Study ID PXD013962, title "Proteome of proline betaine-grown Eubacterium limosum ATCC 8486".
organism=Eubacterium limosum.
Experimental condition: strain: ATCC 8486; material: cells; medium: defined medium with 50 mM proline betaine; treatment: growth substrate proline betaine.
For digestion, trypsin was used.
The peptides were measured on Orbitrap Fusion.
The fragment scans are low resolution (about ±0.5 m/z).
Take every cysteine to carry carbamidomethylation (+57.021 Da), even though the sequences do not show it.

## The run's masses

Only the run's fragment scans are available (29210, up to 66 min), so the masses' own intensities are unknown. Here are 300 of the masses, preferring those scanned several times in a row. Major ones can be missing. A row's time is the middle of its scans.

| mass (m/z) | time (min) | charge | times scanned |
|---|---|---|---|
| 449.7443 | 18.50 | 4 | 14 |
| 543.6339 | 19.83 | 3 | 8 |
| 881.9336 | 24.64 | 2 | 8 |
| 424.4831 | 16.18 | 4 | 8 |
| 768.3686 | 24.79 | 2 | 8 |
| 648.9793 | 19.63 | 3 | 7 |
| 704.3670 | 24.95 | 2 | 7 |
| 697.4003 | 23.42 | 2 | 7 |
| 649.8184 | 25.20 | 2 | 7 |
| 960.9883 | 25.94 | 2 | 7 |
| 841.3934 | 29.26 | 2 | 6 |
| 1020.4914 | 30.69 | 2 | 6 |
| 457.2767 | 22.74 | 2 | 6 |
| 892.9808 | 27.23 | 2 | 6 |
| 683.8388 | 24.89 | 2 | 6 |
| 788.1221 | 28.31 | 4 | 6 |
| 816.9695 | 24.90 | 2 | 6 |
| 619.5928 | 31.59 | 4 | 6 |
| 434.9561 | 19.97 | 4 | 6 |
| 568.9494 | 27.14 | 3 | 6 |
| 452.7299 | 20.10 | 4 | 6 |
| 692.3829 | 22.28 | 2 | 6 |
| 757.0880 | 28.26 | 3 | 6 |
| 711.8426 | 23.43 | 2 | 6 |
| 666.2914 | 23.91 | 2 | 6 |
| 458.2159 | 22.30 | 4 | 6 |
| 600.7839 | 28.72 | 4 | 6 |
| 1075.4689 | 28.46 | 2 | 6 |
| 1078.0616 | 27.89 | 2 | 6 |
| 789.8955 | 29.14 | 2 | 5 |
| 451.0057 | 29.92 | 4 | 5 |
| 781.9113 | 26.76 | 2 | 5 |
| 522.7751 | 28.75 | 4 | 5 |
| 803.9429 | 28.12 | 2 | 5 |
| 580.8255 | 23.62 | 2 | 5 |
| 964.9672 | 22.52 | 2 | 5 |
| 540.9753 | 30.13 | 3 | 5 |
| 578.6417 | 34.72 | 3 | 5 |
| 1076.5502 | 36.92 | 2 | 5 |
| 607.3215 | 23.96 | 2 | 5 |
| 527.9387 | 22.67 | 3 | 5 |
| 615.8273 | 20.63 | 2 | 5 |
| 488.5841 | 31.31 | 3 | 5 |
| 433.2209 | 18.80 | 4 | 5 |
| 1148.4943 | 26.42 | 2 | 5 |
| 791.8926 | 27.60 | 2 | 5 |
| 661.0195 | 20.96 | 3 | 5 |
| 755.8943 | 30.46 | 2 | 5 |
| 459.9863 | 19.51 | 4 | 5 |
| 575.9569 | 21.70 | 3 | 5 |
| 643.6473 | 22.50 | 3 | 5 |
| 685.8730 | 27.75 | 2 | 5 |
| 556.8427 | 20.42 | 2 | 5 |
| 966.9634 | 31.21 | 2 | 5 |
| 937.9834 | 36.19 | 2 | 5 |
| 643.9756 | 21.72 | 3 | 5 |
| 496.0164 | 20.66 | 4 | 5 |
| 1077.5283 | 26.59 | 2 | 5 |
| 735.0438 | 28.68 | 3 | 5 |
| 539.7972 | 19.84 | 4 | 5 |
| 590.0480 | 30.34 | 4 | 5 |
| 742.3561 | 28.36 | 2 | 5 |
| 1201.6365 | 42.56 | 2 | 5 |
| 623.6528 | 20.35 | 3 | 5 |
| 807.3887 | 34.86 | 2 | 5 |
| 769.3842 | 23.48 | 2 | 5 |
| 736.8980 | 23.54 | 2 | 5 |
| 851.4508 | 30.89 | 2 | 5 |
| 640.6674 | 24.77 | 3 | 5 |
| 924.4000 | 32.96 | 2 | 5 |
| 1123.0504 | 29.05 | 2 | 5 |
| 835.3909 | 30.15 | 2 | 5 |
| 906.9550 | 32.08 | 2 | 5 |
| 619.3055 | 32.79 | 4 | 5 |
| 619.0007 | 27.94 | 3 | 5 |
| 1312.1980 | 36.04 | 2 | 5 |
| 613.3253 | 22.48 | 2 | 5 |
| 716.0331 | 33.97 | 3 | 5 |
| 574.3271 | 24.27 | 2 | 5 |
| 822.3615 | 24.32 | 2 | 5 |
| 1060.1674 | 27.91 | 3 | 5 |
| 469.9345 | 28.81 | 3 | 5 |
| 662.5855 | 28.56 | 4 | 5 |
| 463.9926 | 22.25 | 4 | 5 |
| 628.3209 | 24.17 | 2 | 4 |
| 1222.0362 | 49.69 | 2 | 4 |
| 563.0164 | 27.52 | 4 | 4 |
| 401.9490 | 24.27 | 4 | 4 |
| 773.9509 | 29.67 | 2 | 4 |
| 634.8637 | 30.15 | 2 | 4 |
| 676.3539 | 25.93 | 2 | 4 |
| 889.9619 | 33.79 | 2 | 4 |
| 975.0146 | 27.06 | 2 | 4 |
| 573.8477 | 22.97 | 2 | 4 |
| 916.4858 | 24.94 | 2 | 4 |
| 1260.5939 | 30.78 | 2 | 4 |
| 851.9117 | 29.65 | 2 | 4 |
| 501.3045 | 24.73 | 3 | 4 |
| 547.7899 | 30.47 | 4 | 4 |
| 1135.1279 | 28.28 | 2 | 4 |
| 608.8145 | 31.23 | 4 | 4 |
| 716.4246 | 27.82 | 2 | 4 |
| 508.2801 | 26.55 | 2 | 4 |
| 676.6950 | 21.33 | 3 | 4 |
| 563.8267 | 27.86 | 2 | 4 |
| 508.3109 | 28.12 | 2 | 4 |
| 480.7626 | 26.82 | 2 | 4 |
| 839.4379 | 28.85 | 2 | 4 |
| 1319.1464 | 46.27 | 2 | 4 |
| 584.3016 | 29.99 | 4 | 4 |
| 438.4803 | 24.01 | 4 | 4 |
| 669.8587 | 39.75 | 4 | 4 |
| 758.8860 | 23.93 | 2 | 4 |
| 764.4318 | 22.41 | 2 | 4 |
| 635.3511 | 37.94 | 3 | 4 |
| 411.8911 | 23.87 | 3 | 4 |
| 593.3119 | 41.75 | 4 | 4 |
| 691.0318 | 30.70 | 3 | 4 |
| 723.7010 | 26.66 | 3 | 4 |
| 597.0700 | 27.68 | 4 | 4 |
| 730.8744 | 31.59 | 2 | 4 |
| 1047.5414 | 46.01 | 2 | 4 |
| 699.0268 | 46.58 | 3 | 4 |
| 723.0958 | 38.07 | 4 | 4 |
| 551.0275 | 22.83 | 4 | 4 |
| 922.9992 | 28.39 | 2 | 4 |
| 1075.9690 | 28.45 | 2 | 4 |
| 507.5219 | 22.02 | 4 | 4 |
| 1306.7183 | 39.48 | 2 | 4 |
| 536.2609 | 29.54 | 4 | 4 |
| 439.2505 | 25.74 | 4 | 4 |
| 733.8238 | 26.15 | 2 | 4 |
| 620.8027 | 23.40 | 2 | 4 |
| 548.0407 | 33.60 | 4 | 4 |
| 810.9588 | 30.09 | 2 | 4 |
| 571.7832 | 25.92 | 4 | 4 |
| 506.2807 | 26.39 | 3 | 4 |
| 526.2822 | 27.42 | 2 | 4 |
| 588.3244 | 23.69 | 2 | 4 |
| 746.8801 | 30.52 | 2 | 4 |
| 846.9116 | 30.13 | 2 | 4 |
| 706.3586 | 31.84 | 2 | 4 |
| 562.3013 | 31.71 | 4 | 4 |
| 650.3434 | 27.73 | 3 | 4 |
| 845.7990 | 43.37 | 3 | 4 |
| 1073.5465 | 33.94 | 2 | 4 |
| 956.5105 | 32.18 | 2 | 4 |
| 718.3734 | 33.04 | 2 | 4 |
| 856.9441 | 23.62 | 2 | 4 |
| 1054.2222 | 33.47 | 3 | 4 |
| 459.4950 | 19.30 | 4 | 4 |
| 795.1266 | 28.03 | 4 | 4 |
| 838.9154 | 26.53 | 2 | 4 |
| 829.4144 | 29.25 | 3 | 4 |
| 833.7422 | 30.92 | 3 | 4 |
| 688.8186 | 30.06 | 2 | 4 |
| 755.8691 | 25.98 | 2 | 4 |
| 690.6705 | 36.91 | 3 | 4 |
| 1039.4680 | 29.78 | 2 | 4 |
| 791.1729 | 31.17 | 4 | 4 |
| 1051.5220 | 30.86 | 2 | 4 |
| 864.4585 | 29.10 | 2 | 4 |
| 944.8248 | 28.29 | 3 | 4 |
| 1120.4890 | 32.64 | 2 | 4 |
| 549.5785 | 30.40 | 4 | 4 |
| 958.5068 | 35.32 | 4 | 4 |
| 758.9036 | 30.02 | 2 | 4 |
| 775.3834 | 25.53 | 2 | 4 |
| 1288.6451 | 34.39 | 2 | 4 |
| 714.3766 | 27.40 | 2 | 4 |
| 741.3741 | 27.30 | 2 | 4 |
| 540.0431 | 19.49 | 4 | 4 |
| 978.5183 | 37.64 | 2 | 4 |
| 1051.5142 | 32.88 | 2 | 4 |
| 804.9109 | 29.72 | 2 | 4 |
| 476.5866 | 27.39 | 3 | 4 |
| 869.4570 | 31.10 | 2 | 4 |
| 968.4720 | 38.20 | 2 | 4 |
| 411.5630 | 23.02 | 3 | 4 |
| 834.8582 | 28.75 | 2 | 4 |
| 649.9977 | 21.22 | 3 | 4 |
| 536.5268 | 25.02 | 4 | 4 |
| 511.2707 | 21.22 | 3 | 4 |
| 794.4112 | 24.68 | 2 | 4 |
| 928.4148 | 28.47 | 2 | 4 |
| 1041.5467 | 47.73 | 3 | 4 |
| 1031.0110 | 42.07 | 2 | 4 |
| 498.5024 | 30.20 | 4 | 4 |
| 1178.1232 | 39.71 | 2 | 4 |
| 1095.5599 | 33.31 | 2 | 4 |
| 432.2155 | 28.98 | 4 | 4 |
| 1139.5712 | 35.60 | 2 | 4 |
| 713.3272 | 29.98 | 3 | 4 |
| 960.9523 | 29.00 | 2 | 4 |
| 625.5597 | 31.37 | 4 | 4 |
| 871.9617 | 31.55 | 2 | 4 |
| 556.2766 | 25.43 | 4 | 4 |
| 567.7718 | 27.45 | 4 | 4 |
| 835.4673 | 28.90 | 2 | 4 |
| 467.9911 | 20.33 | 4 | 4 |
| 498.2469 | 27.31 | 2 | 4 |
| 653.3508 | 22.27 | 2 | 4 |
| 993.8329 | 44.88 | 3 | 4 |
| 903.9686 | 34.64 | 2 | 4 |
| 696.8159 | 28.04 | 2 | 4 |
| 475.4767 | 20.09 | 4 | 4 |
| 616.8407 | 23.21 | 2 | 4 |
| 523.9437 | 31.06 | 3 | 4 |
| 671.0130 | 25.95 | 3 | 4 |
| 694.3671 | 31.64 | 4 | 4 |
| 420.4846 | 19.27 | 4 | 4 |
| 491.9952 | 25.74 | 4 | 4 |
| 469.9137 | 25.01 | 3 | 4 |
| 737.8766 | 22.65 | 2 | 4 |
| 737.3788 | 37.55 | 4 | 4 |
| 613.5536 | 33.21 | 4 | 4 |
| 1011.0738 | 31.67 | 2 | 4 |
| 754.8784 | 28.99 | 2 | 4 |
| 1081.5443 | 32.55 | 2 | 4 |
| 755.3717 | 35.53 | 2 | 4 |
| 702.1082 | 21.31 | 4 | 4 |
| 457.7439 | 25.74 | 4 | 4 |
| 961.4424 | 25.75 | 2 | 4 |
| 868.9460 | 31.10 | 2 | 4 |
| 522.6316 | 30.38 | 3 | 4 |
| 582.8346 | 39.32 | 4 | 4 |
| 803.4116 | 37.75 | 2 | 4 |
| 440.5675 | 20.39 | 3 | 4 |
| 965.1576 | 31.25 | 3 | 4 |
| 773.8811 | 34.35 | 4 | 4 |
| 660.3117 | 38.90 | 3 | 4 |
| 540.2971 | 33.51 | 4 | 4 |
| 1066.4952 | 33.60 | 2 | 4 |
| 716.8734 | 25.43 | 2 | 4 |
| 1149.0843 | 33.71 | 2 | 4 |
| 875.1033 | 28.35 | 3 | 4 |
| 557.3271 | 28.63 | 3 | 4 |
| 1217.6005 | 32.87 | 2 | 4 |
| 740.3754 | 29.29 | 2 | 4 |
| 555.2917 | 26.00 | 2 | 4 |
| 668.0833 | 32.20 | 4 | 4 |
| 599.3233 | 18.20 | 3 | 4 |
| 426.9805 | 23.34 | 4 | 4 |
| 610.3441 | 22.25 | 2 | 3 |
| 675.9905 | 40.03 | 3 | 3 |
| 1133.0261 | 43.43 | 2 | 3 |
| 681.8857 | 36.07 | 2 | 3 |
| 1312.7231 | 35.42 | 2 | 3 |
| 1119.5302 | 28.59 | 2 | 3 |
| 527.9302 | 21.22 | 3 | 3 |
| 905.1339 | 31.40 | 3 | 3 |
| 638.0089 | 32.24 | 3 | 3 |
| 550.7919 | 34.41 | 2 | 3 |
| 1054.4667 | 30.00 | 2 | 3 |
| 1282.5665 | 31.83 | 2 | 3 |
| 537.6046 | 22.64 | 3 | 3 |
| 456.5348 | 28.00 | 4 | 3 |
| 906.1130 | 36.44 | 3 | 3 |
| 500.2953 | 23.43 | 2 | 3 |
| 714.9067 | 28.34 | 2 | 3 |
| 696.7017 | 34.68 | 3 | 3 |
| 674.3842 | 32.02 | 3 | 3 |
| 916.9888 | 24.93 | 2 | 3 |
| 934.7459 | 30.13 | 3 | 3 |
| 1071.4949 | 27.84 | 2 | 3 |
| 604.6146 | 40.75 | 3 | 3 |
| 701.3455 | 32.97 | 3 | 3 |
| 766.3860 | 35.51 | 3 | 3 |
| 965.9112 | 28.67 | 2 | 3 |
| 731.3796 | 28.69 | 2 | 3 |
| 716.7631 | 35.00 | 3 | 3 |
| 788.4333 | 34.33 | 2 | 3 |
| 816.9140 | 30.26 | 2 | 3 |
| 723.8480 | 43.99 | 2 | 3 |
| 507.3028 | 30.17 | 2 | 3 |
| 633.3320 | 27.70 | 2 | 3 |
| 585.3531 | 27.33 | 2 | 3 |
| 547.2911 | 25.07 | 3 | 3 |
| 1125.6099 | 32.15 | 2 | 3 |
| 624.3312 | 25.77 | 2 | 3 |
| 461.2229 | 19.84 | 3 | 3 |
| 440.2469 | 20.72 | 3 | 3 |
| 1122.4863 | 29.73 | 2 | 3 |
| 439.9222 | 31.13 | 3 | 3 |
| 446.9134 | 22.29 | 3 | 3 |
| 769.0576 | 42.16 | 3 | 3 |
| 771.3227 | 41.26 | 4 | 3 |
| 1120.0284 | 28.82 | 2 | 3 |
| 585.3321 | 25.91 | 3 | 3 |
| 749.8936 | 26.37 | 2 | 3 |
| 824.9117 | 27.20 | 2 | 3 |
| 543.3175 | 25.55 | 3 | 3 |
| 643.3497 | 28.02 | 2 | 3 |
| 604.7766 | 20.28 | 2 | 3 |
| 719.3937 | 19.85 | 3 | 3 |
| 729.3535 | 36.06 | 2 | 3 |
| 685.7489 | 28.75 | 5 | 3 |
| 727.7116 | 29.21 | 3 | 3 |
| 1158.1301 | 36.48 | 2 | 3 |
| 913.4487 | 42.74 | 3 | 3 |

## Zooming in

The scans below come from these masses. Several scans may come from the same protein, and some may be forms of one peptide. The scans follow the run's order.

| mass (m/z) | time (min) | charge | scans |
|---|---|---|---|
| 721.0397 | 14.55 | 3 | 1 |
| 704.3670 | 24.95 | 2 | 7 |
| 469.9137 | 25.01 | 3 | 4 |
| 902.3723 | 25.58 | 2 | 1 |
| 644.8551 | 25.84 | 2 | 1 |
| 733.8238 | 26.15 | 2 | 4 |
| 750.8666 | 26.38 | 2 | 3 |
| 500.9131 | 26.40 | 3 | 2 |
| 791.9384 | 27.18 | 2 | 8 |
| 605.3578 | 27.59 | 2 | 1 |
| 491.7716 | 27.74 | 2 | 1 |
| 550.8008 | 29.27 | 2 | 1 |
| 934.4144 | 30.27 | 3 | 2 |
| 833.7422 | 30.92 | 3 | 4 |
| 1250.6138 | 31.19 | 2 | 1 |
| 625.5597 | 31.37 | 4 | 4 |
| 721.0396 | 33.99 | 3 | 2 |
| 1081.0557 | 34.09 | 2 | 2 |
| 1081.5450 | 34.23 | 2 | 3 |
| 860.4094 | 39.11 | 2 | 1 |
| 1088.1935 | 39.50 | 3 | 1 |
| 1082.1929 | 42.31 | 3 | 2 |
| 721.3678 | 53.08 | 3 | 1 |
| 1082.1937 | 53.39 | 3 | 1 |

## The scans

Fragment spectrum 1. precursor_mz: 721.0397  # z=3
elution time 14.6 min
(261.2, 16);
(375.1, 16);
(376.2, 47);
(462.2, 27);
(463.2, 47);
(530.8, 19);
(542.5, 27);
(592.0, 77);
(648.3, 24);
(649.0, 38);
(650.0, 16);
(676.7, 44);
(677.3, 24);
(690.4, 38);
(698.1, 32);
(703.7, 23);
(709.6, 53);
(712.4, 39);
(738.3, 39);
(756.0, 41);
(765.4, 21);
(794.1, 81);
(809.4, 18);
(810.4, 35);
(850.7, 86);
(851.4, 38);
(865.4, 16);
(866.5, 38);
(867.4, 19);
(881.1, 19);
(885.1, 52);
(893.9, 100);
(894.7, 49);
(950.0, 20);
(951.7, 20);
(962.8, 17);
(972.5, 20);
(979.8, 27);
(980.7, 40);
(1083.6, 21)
Likeliest peptide: HISGAGGQLDFVLGAYLSNGGK
Confidence: high
Runners-up: none close
From: Butyryl-CoA:acetate CoA-transferase (B2M23_20590, A0AAC9QXY4)
Assignments: b18^2 893.9, b17^2 850.7, b16^2 794.1, b12^2 592.0, b18-H2O^2 885.1, b14^2 676.7, y7 738.3, b15^2 712.4, b8-H2O 690.4, y9 866.5, b11^2 542.5, b20^2 or y10 979.8, y5 462.2, b13^2 648.3, b15-H2O^2 or b15-NH3^2 703.7, b11 1083.6, y11-H2O^2 530.8, y9 13C 867.4, y8 809.4, y3 261.2, y4 375.1

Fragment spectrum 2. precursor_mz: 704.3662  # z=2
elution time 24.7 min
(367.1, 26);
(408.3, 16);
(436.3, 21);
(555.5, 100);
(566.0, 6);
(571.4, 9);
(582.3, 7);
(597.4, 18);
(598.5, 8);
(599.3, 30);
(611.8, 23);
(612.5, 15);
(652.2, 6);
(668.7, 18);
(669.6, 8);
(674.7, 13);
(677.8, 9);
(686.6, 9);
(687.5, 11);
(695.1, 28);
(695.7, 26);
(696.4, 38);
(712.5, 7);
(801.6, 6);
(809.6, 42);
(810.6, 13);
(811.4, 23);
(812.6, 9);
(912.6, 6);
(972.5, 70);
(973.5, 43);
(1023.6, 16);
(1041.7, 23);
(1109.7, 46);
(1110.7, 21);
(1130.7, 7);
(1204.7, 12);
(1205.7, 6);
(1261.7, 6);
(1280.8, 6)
Likeliest peptide: ANIHYLVTEYGK
Confidence: very high
Runners-up: none close
From: Butyryl-CoA:acetate CoA-transferase (B2M23_20590, A0AAC9QXY4)
Assignments: y9^2 555.5, y8 972.5, y9 1109.7, y8 13C 973.5, y7 809.6, y6 696.4, b5 599.3, prec-H2O^2 695.7, y3 367.1, b9 1041.7, y10^2 611.8, b7 811.4, y9 13C 1110.7, b4 436.3, y5 597.4, b9-H2O 1023.6, a4 408.3, y7 13C 810.6, b10 1204.7, b7 13C 812.6, a5 571.4, y5 13C 598.5, b6 712.5, b5-NH3 582.3, b8 912.6, b11 1261.7

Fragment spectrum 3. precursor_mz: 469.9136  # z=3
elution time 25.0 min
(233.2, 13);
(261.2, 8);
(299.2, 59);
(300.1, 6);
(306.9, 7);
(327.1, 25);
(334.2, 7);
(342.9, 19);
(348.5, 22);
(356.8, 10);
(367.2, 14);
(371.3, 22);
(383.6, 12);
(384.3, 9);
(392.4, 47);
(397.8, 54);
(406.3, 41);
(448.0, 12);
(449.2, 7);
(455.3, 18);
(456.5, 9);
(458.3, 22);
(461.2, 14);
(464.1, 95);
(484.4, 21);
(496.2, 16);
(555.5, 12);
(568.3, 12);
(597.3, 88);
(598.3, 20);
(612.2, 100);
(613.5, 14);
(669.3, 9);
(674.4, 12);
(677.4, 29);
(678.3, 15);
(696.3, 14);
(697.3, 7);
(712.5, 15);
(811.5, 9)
The same neutral mass as scan 2, at another charge and at about the same time. Recurring here: that scan's b6, b7, y3, y5, y6, y9^2 and y10^2.
Likeliest peptide: ANIHYLVTEYGK
Confidence: very high
Runners-up: none close
From: Butyryl-CoA:acetate CoA-transferase (B2M23_20590, A0AAC9QXY4)
Assignments: y10^2 612.2, prec-H2O^3 464.1, y5 597.3, b3 299.2, b7^2 406.3, y5 13C 598.3, y4 496.2, b6 712.5, y6 696.3, y3 367.2, y9^2 555.5, b6^2 356.8, b7 811.5, y6 13C 697.3

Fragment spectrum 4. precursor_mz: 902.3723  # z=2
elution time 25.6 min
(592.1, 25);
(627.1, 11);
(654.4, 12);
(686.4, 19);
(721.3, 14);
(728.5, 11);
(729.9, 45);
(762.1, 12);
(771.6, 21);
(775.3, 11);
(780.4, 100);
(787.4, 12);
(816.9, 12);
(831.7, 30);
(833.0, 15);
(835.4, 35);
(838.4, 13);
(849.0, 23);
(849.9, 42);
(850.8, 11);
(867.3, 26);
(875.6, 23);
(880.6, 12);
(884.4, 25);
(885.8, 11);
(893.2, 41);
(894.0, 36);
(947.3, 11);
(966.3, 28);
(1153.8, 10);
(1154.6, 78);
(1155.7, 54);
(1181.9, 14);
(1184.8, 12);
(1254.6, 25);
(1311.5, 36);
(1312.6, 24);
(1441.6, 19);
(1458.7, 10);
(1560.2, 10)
Likeliest peptide: IMTFGCQMNENDSEK
Confidence: very high
Runners-up: none close
From: tRNA-2-methylthio-N(6)-dimethylallyladenosine synthase (miaB, A0A6N3HJ78)
Assignments: y13^2 780.4, y12^2 729.9, prec-H2O^2 893.2, y11 1311.5, y7 835.4, y8 966.3, y10 1254.6, y5 592.1, y11 13C 1312.6, b12 1441.6, y6 721.3, b7 838.4, y12 1458.7

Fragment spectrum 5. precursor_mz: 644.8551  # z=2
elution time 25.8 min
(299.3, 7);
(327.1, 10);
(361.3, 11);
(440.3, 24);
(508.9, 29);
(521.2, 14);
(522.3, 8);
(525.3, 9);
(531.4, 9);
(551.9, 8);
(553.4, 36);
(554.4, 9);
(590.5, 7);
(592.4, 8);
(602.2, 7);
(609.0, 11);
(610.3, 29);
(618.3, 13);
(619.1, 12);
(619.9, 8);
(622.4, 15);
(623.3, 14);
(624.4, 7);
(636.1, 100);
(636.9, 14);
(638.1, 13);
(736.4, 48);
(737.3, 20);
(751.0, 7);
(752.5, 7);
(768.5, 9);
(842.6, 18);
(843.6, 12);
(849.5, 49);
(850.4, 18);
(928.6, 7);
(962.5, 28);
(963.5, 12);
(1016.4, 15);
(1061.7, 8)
Likeliest peptide: AGVVILNTCSVR
Confidence: very high
Runners-up: none close
From: tRNA-2-methylthio-N(6)-dimethylallyladenosine synthase (miaB, A0A6N3HJ78)
Assignments: prec-H2O^2 636.1, y7 849.5, y6 736.4, b6 553.4, y8 962.5, b5 440.3, y6 13C 737.3, y7 13C 850.4, y5 622.4, y4 521.2, y8 13C 963.5, y3 361.3, b4 327.1, y9^2 531.4, b6 13C 554.4, b8 768.5, y9 1061.7, a4 299.3, b9 928.6

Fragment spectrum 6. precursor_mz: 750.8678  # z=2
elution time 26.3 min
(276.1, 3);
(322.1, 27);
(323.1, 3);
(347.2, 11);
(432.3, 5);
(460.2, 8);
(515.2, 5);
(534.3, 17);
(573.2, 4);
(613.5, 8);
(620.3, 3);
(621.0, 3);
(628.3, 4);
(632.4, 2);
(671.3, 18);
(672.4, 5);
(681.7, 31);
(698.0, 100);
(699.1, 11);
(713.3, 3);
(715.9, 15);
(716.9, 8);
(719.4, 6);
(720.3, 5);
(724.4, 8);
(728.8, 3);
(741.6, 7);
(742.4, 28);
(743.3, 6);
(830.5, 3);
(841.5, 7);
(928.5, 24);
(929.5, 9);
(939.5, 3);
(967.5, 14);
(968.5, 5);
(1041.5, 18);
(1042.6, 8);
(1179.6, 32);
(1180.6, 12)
Likeliest peptide: CDAIISVAHPDFR
Confidence: very high
Runners-up: none close
From: Butyryl-CoA:acetate CoA-transferase (B2M23_20590, A0AAC9QXY4)
Assignments: b11 1179.6, y6 742.4, y2 322.1, y8 928.5, y5 671.3, y9 1041.5, y4 534.3, b9 967.5, b11 13C 1180.6, b3 347.2, y8 13C 929.5, y9 13C 1042.6, y6-H2O 724.4, y11^2 613.5, b4 460.2, y7 841.5, y6 13C 743.3, b9 13C 968.5, a4 432.3, y5 13C 672.4, b5 573.2, b2 276.1, b8 830.5, a9 939.5, a6 632.4

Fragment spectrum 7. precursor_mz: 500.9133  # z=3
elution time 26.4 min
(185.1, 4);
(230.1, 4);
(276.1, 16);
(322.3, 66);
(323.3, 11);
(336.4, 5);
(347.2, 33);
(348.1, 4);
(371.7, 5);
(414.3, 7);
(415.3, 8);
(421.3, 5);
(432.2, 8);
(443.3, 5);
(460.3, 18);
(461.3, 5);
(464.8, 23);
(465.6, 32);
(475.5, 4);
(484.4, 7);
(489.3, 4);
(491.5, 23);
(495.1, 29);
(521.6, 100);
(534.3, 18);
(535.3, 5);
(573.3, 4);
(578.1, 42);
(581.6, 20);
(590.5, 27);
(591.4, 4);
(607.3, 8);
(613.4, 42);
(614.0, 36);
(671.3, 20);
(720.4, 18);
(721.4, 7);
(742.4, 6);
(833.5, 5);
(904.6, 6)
The same neutral mass as scan 6, at another charge and at about the same time. The peaks in common include scan 6's b2, b3, b4, b5, y2, y4, y6 and y11^2.
Likeliest peptide: CDAIISVAHPDFR
Confidence: very high
Runners-up: none close
From: Butyryl-CoA:acetate CoA-transferase (B2M23_20590, A0AAC9QXY4)
Assignments: y9^2 521.6, y2 322.3, y10^2 578.1, y11^2 613.4, b3 347.2, prec-H2O^3 495.1, b11^2 590.5, y8^2 464.8, y5 or y12^2 671.3, b11-H2O^2 581.6, y4 534.3, b4 460.3, b2 276.1, a4 432.2, b9^2 484.4, y6 742.4, y4 13C 535.3, b4 13C 461.3, y7^2 421.3, y5^2 336.4, b9-H2O^2 475.5, b5 573.3

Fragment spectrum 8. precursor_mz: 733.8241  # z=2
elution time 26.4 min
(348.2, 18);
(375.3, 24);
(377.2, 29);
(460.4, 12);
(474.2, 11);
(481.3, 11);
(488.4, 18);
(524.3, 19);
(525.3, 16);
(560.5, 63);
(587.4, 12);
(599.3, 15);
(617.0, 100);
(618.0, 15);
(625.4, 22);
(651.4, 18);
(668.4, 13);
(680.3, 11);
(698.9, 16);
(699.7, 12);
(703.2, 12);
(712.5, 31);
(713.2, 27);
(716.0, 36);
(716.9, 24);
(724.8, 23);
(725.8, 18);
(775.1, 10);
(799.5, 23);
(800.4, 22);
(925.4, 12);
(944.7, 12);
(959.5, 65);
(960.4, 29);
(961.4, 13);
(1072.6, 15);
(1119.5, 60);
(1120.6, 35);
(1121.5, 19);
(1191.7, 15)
Likeliest peptide: SFICCSSTFTTR
Confidence: very high
Runners-up: none close
From: Butyryl-CoA:acetate CoA-transferase (B2M23_20590, A0AAC9QXY4)
Assignments: y10^2 617.0, y8 959.5, y9^2 560.5, y9 1119.5, y9 13C 1120.6, y6 712.5, y8 13C 960.4, y3 377.2, prec-H2O^2 724.8, y7 799.5, y5 625.4, y4 524.3, b3 348.2, b5 668.4, b8-H2O 925.4

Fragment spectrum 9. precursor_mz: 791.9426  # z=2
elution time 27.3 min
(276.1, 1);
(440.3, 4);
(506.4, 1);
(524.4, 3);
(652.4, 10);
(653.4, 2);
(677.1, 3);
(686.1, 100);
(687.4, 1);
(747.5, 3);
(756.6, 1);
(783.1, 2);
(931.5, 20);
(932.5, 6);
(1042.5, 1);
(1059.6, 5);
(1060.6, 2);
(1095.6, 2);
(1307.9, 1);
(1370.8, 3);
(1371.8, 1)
Likeliest peptide: IVPTLQPGSVVTDTR
Confidence: high
Runners-up: none close
From: Butyryl-CoA:acetate CoA-transferase (B2M23_20590, A0AAC9QXY4)
Assignments: y13^2 686.1, y9 931.5, b6 652.4, y9 13C 932.5, y10 1059.6, y13-H2O^2 677.1, b5 524.4, y13 1370.8, prec-H2O^2 783.1, b6 13C 653.4, y10 13C 1060.6, b5-H2O 506.4, y2 276.1, y13 13C 1371.8, y10-NH3 1042.5

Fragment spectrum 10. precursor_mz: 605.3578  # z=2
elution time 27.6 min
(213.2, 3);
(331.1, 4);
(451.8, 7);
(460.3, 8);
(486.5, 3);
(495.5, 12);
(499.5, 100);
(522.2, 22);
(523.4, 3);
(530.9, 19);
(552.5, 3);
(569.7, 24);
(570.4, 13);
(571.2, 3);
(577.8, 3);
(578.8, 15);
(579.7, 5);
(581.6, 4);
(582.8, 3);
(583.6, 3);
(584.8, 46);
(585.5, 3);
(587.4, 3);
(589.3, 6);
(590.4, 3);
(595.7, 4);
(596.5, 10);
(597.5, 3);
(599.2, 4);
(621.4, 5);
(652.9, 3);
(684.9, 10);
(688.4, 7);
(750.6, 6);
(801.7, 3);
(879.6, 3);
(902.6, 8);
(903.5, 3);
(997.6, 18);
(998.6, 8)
Likeliest peptide: VLPVLVEEPSK
Confidence: very high
Runners-up: none close
From: tRNA-2-methylthio-N(6)-dimethylallyladenosine synthase (miaB, A0A6N3HJ78)
Assignments: y9^2 499.5, b5 522.2, y9 997.6, prec-H2O^2 596.5, y4 460.3, y9 13C 998.6, y6 688.4, y5 589.3, b7 750.6, b6 621.4, y3 331.1, b2 213.2, b8 879.6, y5-H2O 571.2, y5 13C 590.4

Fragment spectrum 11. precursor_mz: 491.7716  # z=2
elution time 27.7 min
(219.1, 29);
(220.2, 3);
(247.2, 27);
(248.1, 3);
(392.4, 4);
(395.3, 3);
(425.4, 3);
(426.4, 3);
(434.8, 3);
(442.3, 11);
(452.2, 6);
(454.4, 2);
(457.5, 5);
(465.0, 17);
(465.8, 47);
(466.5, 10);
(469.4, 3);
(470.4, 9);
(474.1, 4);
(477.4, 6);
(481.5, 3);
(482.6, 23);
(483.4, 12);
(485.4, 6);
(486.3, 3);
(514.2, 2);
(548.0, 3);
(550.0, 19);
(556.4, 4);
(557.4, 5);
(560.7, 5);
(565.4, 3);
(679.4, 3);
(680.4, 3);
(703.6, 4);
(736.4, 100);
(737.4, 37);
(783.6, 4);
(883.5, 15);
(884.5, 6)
Likeliest peptide: VFGNLGTFK
Confidence: very high
Runners-up: none close
From: tRNA-2-methylthio-N(6)-dimethylallyladenosine synthase (miaB, A0A6N3HJ78)
Assignments: y7 736.4, y7 13C 737.4, a2 219.1, b2 247.2, prec-H2O^2 482.6, y8 883.5, y8^2 442.3, y4 452.2, y8 13C 884.5, y5 565.4, y3 395.3, y6 679.4, b5-NH3 514.2

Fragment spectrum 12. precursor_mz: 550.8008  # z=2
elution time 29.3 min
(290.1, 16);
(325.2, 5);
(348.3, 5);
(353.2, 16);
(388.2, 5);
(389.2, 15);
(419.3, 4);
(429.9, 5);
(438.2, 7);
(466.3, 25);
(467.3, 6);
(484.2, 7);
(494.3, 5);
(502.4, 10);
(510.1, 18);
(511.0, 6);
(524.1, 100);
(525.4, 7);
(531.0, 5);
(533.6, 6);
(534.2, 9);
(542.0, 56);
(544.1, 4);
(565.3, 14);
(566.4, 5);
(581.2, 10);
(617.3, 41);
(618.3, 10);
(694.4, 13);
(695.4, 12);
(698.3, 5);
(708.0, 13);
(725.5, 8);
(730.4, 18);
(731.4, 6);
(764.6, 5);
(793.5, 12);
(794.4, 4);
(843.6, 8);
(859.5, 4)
Likeliest peptide: EQIIDLVDR
Confidence: very high
Runners-up: none close
From: tRNA-2-methylthio-N(6)-dimethylallyladenosine synthase (miaB, A0A6N3HJ78)
Assignments: prec-H2O^2 542.0, y5 617.3, b4-H2O 466.3, y6 730.4, y2 290.1, b3-H2O 353.2, y3 389.2, b6-H2O 694.4, b7-H2O 793.5, y4 502.4, b5-H2O 581.2, y5 13C 618.3, y7 843.6, y6 13C 731.4

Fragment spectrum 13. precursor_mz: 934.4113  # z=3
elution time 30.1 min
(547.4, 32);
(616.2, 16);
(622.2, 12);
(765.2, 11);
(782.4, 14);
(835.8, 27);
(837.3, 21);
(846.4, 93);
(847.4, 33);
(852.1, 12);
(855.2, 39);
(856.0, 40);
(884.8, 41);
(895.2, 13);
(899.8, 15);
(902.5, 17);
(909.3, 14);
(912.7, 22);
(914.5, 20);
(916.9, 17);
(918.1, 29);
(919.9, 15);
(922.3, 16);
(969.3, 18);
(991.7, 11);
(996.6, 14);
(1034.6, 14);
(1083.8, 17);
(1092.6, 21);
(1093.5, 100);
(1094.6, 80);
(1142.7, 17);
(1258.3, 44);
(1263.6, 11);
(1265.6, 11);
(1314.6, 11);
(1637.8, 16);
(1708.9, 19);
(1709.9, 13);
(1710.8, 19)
Likeliest peptide: LYDYIHDNPQCMSAPVDYTN[Deamidated]DIR
Confidence: moderate
Runners-up: none close
From: Butyryl-CoA:acetate CoA-transferase (B2M23_20590, A0AAC9QXY4), if the peptide is right
Assignments: y9 1093.5, y9 13C 1094.6, y15^2 884.8, b14^2 855.2, y9^2 547.4, y14^2 835.8, b14 1708.9, b7-H2O 902.5, b19^2 1142.7, b13 1637.8, y8 996.6, b8 1034.6, y6 782.4, b14 13C 1709.9

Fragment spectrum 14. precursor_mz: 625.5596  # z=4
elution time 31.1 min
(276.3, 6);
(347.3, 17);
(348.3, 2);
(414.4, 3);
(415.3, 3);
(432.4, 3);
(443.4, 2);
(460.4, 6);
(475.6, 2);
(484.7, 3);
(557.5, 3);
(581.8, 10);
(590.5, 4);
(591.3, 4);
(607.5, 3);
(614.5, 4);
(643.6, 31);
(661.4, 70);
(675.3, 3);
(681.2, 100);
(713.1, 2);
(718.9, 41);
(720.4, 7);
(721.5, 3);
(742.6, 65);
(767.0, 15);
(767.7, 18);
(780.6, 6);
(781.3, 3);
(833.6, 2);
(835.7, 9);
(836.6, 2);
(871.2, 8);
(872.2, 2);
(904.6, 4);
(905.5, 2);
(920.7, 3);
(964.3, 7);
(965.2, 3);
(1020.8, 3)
Compared with scan 7, this peptide measures about 998.49 Da heavier. Recurring here: that scan's b4 and b11^2. Moved by the same mass, divided by the ion's charge: that scan's y5^2 to 835.7 (y14^2 here), y8^2 to 964.3 (y17^2 here), y9^2 to 1020.8 (y18^2 here).
Likeliest peptide: CDAIISVAHPDFRDELIAEAEK
Confidence: very high
Runners-up: none close
From: Butyryl-CoA:acetate CoA-transferase (B2M23_20590, A0AAC9QXY4)
Assignments: y3 347.3, y13^2 767.0, y14^2 835.7, y15^2 871.2, y17^2 964.3, b4 460.4, b11^2 590.5, y18^2 1020.8

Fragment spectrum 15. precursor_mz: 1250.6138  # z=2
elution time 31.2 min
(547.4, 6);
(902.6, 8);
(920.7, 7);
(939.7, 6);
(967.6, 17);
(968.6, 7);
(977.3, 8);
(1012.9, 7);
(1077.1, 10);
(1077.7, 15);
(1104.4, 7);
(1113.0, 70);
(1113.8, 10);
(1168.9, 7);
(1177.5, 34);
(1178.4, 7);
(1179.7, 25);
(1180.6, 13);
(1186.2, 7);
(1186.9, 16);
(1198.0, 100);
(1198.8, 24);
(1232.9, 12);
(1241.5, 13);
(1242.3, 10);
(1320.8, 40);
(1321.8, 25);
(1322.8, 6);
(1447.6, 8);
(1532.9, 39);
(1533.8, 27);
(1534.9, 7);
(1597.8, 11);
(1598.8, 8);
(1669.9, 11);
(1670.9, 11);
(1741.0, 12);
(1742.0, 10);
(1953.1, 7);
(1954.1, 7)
Likeliest peptide: CDAIISVAHPDFRDELIAEAEK at M+1
Confidence: very high
Runners-up: none close
From: Butyryl-CoA:acetate CoA-transferase (B2M23_20590, A0AAC9QXY4)
Assignments: y20^2 1113.0, y11 1320.8, y13 1532.9, b21^2 1177.5, y13 13C 1533.8, b11 1179.7, y11 13C 1321.8, b9 967.6, prec-H2O^2 1241.5, b11 13C 1180.6, y15 1741.0, y14 1669.9, y14 13C 1670.9, b14 1597.8, y19^2 or b19^2 1077.1, y15 13C 1742.0, b17^2 977.3, y8 902.6, b14 13C 1598.8, b9 13C 968.6, b17 13C 1954.1, b17 1953.1, a9 939.7, y5 547.4

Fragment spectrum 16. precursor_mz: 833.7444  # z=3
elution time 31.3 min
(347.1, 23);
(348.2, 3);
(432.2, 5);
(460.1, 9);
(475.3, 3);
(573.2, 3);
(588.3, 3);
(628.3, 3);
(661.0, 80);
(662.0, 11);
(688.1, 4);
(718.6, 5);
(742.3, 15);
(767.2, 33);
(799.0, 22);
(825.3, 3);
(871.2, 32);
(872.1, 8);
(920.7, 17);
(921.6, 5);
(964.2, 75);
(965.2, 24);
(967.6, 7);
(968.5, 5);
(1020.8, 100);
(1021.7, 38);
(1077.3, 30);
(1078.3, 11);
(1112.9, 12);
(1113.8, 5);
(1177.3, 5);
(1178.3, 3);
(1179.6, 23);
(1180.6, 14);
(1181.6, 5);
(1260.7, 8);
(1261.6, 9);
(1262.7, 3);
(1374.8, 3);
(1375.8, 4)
Same neutral mass as scan 14, at another charge and at about the same time. Recurring here: scan 14's b4, y13^2, y15^2, y17^2 and y18^2.
Likeliest peptide: CDAIISVAHPDFRDELIAEAEK
Confidence: very high
Runners-up: none close
From: Butyryl-CoA:acetate CoA-transferase (B2M23_20590, A0AAC9QXY4)
Assignments: y18^2 1020.8, y11^2 661.0, y17^2 964.2, y13^2 767.2, y15^2 871.2, y19^2 or b19^2 1077.3, b11 1179.6, y3 or b3 347.1, y16^2 or b16^2 920.7, b11 13C 1180.6, y20^2 or b20^2 1112.9, b4 460.1, b9 967.6, a4 432.2, b21^2 1177.3, b9 13C 968.5, b5 573.2

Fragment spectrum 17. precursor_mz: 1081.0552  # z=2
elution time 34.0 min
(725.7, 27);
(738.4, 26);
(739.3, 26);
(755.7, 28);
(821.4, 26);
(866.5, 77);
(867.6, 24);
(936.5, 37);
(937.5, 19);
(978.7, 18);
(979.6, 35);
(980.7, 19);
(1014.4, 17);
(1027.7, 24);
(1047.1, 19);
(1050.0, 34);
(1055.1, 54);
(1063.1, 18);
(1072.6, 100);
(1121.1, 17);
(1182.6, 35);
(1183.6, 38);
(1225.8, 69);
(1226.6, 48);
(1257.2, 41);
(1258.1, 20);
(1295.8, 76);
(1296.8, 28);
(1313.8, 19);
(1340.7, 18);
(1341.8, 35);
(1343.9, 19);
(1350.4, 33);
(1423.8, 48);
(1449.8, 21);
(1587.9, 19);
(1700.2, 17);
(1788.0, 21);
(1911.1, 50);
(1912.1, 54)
Likeliest peptide: HISGAGGQLDFVLGAYLSNGGK
Confidence: high
Runners-up: none close
From: Butyryl-CoA:acetate CoA-transferase (B2M23_20590, A0AAC9QXY4)
Assignments: y9 866.5, b13 1295.8, y12 1225.8, y20 13C 1912.1, y20 1911.1, b15 1423.8, y12 13C 1226.6, b10 936.5, b12 1182.6, y10 979.6, b13 13C 1296.8, y7 738.4, b9 821.4, y9 13C 867.6, b10 13C 937.5, y10 13C 980.7, y13 1340.7

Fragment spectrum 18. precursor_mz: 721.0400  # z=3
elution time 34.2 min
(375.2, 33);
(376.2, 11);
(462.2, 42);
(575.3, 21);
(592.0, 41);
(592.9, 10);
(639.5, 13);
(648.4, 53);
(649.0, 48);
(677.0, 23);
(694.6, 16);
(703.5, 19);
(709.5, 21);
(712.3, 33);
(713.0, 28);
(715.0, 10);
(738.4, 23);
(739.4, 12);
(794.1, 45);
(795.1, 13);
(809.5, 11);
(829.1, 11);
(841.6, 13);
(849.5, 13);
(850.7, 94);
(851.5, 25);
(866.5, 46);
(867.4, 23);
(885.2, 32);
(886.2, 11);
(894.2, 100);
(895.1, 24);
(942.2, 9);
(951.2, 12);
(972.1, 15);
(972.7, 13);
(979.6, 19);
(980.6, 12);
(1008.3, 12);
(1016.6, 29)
The same precursor as scan 1, but 20 min later. Recurring here: scan 1's b16^2, b17^2, b18^2, y4, y5, y7, y8 and y9.
Likeliest peptide: HISGAGGQLDFVLGAYLSNGGK
Confidence: high
Runners-up: none close
From: Butyryl-CoA:acetate CoA-transferase (B2M23_20590, A0AAC9QXY4)
Assignments: b18^2 894.2, b17^2 850.7, b13^2 648.4, y9 866.5, b16^2 794.1, y5 462.2, b12^2 592.0, b15^2 712.3, y4 375.2, b18-H2O^2 885.2, y7 738.4, y9 13C 867.4, b14^2 677.0, y6 575.3, y10 or b20^2 979.6, b15-H2O^2 703.5, b17-H2O^2 841.6, b13-H2O^2 639.5, y9-NH3 849.5, b19^2 951.2, b21^2 1008.3, y7 13C 739.4, y4 13C 376.2, y8 809.5, prec-H2O^3 715.0, b19-H2O^2 942.2

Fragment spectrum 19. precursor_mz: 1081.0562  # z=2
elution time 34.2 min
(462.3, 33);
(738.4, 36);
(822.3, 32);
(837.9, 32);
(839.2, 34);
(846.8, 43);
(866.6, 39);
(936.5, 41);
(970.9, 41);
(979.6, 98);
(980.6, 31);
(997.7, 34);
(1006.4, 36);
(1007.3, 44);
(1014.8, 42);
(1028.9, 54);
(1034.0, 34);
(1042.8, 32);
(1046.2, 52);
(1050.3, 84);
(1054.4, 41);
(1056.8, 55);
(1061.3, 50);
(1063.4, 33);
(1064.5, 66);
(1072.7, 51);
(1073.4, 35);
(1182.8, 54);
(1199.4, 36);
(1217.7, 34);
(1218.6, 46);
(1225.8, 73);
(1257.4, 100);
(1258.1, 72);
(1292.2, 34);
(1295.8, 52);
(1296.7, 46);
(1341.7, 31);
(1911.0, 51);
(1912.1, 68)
The same neutral mass as scan 18, in a different charge state and at about the same time. Recurring here: scan 18's y5, y7 and y9.
Likeliest peptide: HISGAGGQLDFVLGAYLSNGGK
Confidence: high
Runners-up: none close
From: Butyryl-CoA:acetate CoA-transferase (B2M23_20590, A0AAC9QXY4)
Assignments: y10 979.6, y12 1225.8, y20 13C 1912.1, b12 1182.8, b13 1295.8, y20 1911.0, b13 13C 1296.7, b10 936.5, y9 866.6, y7 738.4, y5 462.3, y10 13C 980.6

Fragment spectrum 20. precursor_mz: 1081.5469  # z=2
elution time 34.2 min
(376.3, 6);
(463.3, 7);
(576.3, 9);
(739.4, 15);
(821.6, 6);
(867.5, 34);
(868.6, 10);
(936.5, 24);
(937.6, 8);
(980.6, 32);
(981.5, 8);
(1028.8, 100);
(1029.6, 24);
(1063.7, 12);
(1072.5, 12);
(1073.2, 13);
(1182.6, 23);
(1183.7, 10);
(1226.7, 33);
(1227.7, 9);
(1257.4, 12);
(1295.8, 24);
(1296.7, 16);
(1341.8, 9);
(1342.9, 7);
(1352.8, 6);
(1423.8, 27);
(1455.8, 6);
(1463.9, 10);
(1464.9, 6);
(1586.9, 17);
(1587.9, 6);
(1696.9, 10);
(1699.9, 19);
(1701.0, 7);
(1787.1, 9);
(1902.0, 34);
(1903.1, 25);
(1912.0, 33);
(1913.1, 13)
Relative to scan 19, this peptide measures about 0.98 Da heavier. The peaks in common include that scan's b10, b12 and b13.
Likeliest peptide: HISGAGGQLDFVLGAYLSN[Deamidated]GGK
Confidence: high
Runners-up: none close
From: Butyryl-CoA:acetate CoA-transferase (B2M23_20590, A0AAC9QXY4)
Assignments: b19 1902.0, y9 867.5, y12 1226.7, y20 1912.0, y10 980.6, b15 1423.8, b19 13C 1903.1, b13 1295.8, b10 936.5, b12 1182.6, b17 1699.9, b16 1586.9, b13 13C 1296.7, y7 739.4, y20 13C 1913.1, prec-H2O^2 1072.5, b12 13C 1183.7, y9 13C 868.6, y17 1696.9, y13 1341.8, y12 13C 1227.7, y6 576.3, b18 1787.1, y10 13C 981.5, b10 13C 937.6, y5 463.3, y13 13C 1342.9, b17 13C 1701.0, b14 1352.8, y4 376.3, b9 821.6, b16 13C 1587.9

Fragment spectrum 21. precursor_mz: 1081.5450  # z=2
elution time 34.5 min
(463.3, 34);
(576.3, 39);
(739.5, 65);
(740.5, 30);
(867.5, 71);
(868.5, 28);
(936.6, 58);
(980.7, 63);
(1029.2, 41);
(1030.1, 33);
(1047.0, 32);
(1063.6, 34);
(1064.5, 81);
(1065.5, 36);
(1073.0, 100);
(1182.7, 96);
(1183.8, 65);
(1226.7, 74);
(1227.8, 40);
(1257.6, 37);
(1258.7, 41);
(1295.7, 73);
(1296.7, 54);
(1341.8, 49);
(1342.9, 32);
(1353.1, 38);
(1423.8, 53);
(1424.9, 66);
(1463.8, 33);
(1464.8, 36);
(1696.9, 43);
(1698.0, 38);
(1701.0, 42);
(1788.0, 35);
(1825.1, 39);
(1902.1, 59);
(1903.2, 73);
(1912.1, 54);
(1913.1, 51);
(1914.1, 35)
Same precursor as scan 20 and at about the same time. Recurring here: that scan's y6, y7, y9, y10, y12, y13, y17 and y20.
Likeliest peptide: HISGAGGQLDFVLGAYLSN[Deamidated]GGK
Confidence: high
Runners-up: none close
From: Butyryl-CoA:acetate CoA-transferase (B2M23_20590, A0AAC9QXY4)
Assignments: prec-H2O^2 1073.0, b12 1182.7, y12 1226.7, b19 13C 1903.2, b13 1295.7, y9 867.5, b12 13C 1183.8, y7 739.5, y10 980.7, b19 1902.1, b10 936.6, b13 13C 1296.7, y20 1912.1, b15 1423.8, y20 13C 1913.1, y13 1341.8, y17 1696.9, y12 13C 1227.8, y19 1825.1, y6 576.3, y17 13C 1698.0, y5 463.3, y13 13C 1342.9, y7 13C 740.5, y9 13C 868.5

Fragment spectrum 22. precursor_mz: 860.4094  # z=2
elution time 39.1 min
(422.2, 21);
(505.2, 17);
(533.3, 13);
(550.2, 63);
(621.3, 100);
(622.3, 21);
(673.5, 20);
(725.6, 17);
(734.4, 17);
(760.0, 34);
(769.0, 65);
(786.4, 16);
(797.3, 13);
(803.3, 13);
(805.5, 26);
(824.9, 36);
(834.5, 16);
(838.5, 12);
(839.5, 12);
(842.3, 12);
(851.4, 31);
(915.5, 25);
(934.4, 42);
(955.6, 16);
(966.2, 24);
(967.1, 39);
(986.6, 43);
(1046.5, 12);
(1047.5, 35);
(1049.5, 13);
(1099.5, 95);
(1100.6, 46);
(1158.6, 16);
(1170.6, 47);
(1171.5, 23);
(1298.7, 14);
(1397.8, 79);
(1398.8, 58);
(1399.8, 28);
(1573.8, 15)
Likeliest peptide: DLTDEVIEAIAQCDK
Confidence: very high
Runners-up: none close
From: tRNA-2-methylthio-N(6)-dimethylallyladenosine synthase (miaB, A0A6N3HJ78)
Assignments: y5 621.3, b10 1099.5, y4 550.2, b11 1170.6, b10 13C 1100.6, b9 986.6, y8 934.4, y9 1047.5, prec-H2O^2 851.4, y7 805.5, b8 915.5, b11 13C 1171.5, y3 422.2, y5 13C 622.3, b6 673.5, y6 734.4, b7 786.4, b14 1573.8, b12 1298.7, y14^2 803.3, y4-NH3 533.3

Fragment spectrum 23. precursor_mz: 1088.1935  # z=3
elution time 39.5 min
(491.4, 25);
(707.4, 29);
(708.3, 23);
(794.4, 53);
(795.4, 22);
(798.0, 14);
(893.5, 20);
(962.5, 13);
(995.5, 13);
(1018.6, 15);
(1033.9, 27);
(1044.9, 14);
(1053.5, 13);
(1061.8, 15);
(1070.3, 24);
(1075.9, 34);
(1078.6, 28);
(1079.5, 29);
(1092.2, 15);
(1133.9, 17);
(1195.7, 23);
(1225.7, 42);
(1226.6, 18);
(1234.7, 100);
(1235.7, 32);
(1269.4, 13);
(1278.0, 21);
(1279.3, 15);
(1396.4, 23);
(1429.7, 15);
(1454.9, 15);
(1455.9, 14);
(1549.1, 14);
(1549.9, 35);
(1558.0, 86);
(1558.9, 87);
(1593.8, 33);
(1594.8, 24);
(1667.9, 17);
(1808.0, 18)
Likeliest peptide: SISAIDNFM[Oxidation]SINN[Deamidated]AVDVDLFGQVSSESSGIK at M+1
Confidence: very low
Runners-up: SISAIDNFM[Oxidation]SIN[Deamidated]NAVDVDLFGQVSSESSGIK at M+1 - very low; SISAIDNFM[Oxidation]SINNAVDVDLFGQVSSESSGIK at M+2 - very low
Deamidation and a 13C precursor both add about 1 Da.
From: Butyryl-CoA:acetate CoA-transferase (B2M23_20590, A0AAC9QXY4), if the peptide is right
Assignments for the leading candidate: b23^2 1234.7, b30^2 1558.0, y8 794.4, y12 1225.7, y7 707.4, y11 1078.6, y20^2 1033.9, y5 491.4, b11 1195.7, y8 13C 795.4, b24^2 1278.0, y9 893.5, y12 13C 1226.6, y16 1667.9, b27^2 1429.7, b15^2 798.0, b18^2 962.5, b9 995.5, b24-H2O^2 1269.4

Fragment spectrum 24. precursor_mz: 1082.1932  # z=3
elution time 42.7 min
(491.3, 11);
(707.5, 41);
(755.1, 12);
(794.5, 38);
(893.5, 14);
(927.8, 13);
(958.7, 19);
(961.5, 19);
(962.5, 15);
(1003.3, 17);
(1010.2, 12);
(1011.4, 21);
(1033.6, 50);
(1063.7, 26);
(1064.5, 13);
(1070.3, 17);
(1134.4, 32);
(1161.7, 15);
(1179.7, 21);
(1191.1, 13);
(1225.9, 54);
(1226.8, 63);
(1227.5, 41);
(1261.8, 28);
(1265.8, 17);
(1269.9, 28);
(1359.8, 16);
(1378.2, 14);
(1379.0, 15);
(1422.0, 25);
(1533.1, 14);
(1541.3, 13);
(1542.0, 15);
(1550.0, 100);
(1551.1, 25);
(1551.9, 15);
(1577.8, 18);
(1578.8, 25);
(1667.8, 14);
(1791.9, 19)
Likeliest peptide: SISAIDNFMSINNAVDVDLFGQVSSESSGIK
Confidence: high
Runners-up: none close
From: Butyryl-CoA:acetate CoA-transferase (B2M23_20590, A0AAC9QXY4)
Assignments: b30^2 1550.0, b23^2 or y12 1225.9, y20^2 1033.6, y7 707.5, y8 794.5, b24^2 1269.9, b11 1179.7, b17 1791.9, b9-H2O 961.5, b15 1577.8, a12 1265.8, b11-H2O 1161.7, y16 1667.8, y9 893.5, y5 491.3

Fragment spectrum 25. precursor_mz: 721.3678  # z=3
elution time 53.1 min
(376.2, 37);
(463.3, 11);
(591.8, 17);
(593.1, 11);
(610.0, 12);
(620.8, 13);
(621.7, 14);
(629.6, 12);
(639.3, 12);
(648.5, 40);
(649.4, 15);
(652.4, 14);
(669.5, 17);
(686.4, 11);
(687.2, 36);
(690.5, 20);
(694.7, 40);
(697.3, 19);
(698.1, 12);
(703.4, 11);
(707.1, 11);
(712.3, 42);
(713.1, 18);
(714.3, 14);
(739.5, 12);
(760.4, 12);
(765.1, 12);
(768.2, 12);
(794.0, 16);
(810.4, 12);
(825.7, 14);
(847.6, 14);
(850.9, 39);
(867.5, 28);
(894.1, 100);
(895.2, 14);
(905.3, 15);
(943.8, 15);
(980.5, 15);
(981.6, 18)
Same neutral mass as scan 20, in a different charge state, but 19 min later. Shared peaks include that scan's y4, y5, y7, y9 and y10.
Likeliest peptide: HISGAGGQLDFVLGAYLSN[Deamidated]GGK
Confidence: moderate
Runners-up: none close
From: Butyryl-CoA:acetate CoA-transferase (B2M23_20590, A0AAC9QXY4), if the peptide is right
Assignments: b18^2 894.1, b15^2 712.3, b13^2 648.5, b17^2 850.9, y4 376.2, y9 867.5, b12^2 591.8, b16^2 794.0, y10 980.5, y8 810.4, y7 739.5, y5 463.3

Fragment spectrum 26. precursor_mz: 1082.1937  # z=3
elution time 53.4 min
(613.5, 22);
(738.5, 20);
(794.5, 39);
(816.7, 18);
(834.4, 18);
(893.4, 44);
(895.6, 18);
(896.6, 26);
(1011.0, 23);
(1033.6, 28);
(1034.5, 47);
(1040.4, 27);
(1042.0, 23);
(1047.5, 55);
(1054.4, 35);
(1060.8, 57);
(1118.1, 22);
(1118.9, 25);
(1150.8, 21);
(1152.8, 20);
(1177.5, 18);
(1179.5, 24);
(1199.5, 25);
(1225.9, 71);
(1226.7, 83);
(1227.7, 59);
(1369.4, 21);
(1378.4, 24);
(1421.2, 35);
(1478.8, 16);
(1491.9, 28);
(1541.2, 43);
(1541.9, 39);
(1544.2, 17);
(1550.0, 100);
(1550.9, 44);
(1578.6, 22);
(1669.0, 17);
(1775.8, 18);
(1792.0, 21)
The same precursor as scan 24, but 11 min later. Shared peaks include that scan's b11, b17, b30^2, y8, y9 and y20^2.
Likeliest peptide: SISAIDNFMSINNAVDVDLFGQVSSESSGIK
Confidence: high
Runners-up: none close
From: Butyryl-CoA:acetate CoA-transferase (B2M23_20590, A0AAC9QXY4)
Assignments: b30^2 1550.0, y12 or b23^2 1225.9, y9 893.4, y8 794.5, b27^2 1421.2, y20^2 1033.6, b17^2 896.6, y23^2 1199.5, b11 1179.5, b19^2 1011.0, y12^2 613.5, b17 1792.0, y16^2 834.4, b14 1478.8

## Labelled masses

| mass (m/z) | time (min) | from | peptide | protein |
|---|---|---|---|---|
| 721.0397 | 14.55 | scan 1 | HISGAGGQLDFVLGAYLSNGGK | Butyryl-CoA:acetate CoA-transferase (A0AAC9QXY4) |
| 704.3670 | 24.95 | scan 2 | ANIHYLVTEYGK | Butyryl-CoA:acetate CoA-transferase (A0AAC9QXY4) |
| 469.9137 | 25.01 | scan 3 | ANIHYLVTEYGK | Butyryl-CoA:acetate CoA-transferase (A0AAC9QXY4) |
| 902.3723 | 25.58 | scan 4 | IMTFGCQMNENDSEK | miaB |
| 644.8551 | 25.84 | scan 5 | AGVVILNTCSVR | miaB |
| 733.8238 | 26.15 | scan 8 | SFICCSSTFTTR | Butyryl-CoA:acetate CoA-transferase (A0AAC9QXY4) |
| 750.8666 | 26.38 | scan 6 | CDAIISVAHPDFR | Butyryl-CoA:acetate CoA-transferase (A0AAC9QXY4) |
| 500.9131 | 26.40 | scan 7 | CDAIISVAHPDFR | Butyryl-CoA:acetate CoA-transferase (A0AAC9QXY4) |
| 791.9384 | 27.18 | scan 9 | IVPTLQPGSVVTDTR | Butyryl-CoA:acetate CoA-transferase (A0AAC9QXY4) |
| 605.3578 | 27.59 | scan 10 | VLPVLVEEPSK | miaB |
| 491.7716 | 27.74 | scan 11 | VFGNLGTFK | miaB |
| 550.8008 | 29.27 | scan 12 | EQIIDLVDR | miaB |
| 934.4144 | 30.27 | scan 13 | LYDYIHDNPQCMSAPVDYTN[Deamidated]DIR (uncertain) | Butyryl-CoA:acetate CoA-transferase (A0AAC9QXY4), if the peptide is right |
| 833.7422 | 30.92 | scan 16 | CDAIISVAHPDFRDELIAEAEK | Butyryl-CoA:acetate CoA-transferase (A0AAC9QXY4) |
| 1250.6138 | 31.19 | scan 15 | CDAIISVAHPDFRDELIAEAEK at M+1 | Butyryl-CoA:acetate CoA-transferase (A0AAC9QXY4) |
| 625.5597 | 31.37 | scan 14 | CDAIISVAHPDFRDELIAEAEK | Butyryl-CoA:acetate CoA-transferase (A0AAC9QXY4) |
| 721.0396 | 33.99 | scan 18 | HISGAGGQLDFVLGAYLSNGGK | Butyryl-CoA:acetate CoA-transferase (A0AAC9QXY4) |
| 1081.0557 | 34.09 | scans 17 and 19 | HISGAGGQLDFVLGAYLSNGGK | Butyryl-CoA:acetate CoA-transferase (A0AAC9QXY4) |
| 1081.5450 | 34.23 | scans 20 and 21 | HISGAGGQLDFVLGAYLSN[Deamidated]GGK | Butyryl-CoA:acetate CoA-transferase (A0AAC9QXY4) |
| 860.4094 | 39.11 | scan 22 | DLTDEVIEAIAQCDK | miaB |
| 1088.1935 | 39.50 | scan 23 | SISAIDNFM[Oxidation]SINN[Deamidated]AVDVDLFGQVSSESSGIK at M+1 (only a guess) | Butyryl-CoA:acetate CoA-transferase (A0AAC9QXY4), if the peptide is right |
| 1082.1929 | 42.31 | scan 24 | SISAIDNFMSINNAVDVDLFGQVSSESSGIK | Butyryl-CoA:acetate CoA-transferase (A0AAC9QXY4) |
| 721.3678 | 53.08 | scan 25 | HISGAGGQLDFVLGAYLSN[Deamidated]GGK (uncertain) | Butyryl-CoA:acetate CoA-transferase (A0AAC9QXY4), if the peptide is right |
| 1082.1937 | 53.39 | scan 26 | SISAIDNFMSINNAVDVDLFGQVSSESSGIK | Butyryl-CoA:acetate CoA-transferase (A0AAC9QXY4) |

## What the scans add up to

- Scans 1, 2, 3, 6, 7, 8, 9, 14, 15, 16, 17, 18, 19, 20, 21, 24 and 26: 7 peptides of Butyryl-CoA:acetate CoA-transferase (B2M23_20590, A0AAC9QXY4). These scans cover residues 308-372, 380-406 and 418-439 of its 450 residues. Scans 13, 23 and 25 may belong here too.
- Scans 4, 5, 10, 11, 12 and 22: 6 peptides of tRNA-2-methylthio-N(6)-dimethylallyladenosine synthase (miaB, A0A6N3HJ78). These scans cover residues 7-21, 40-51, 58-66, 242-256, 283-291 and 383-393 of its 439 residues.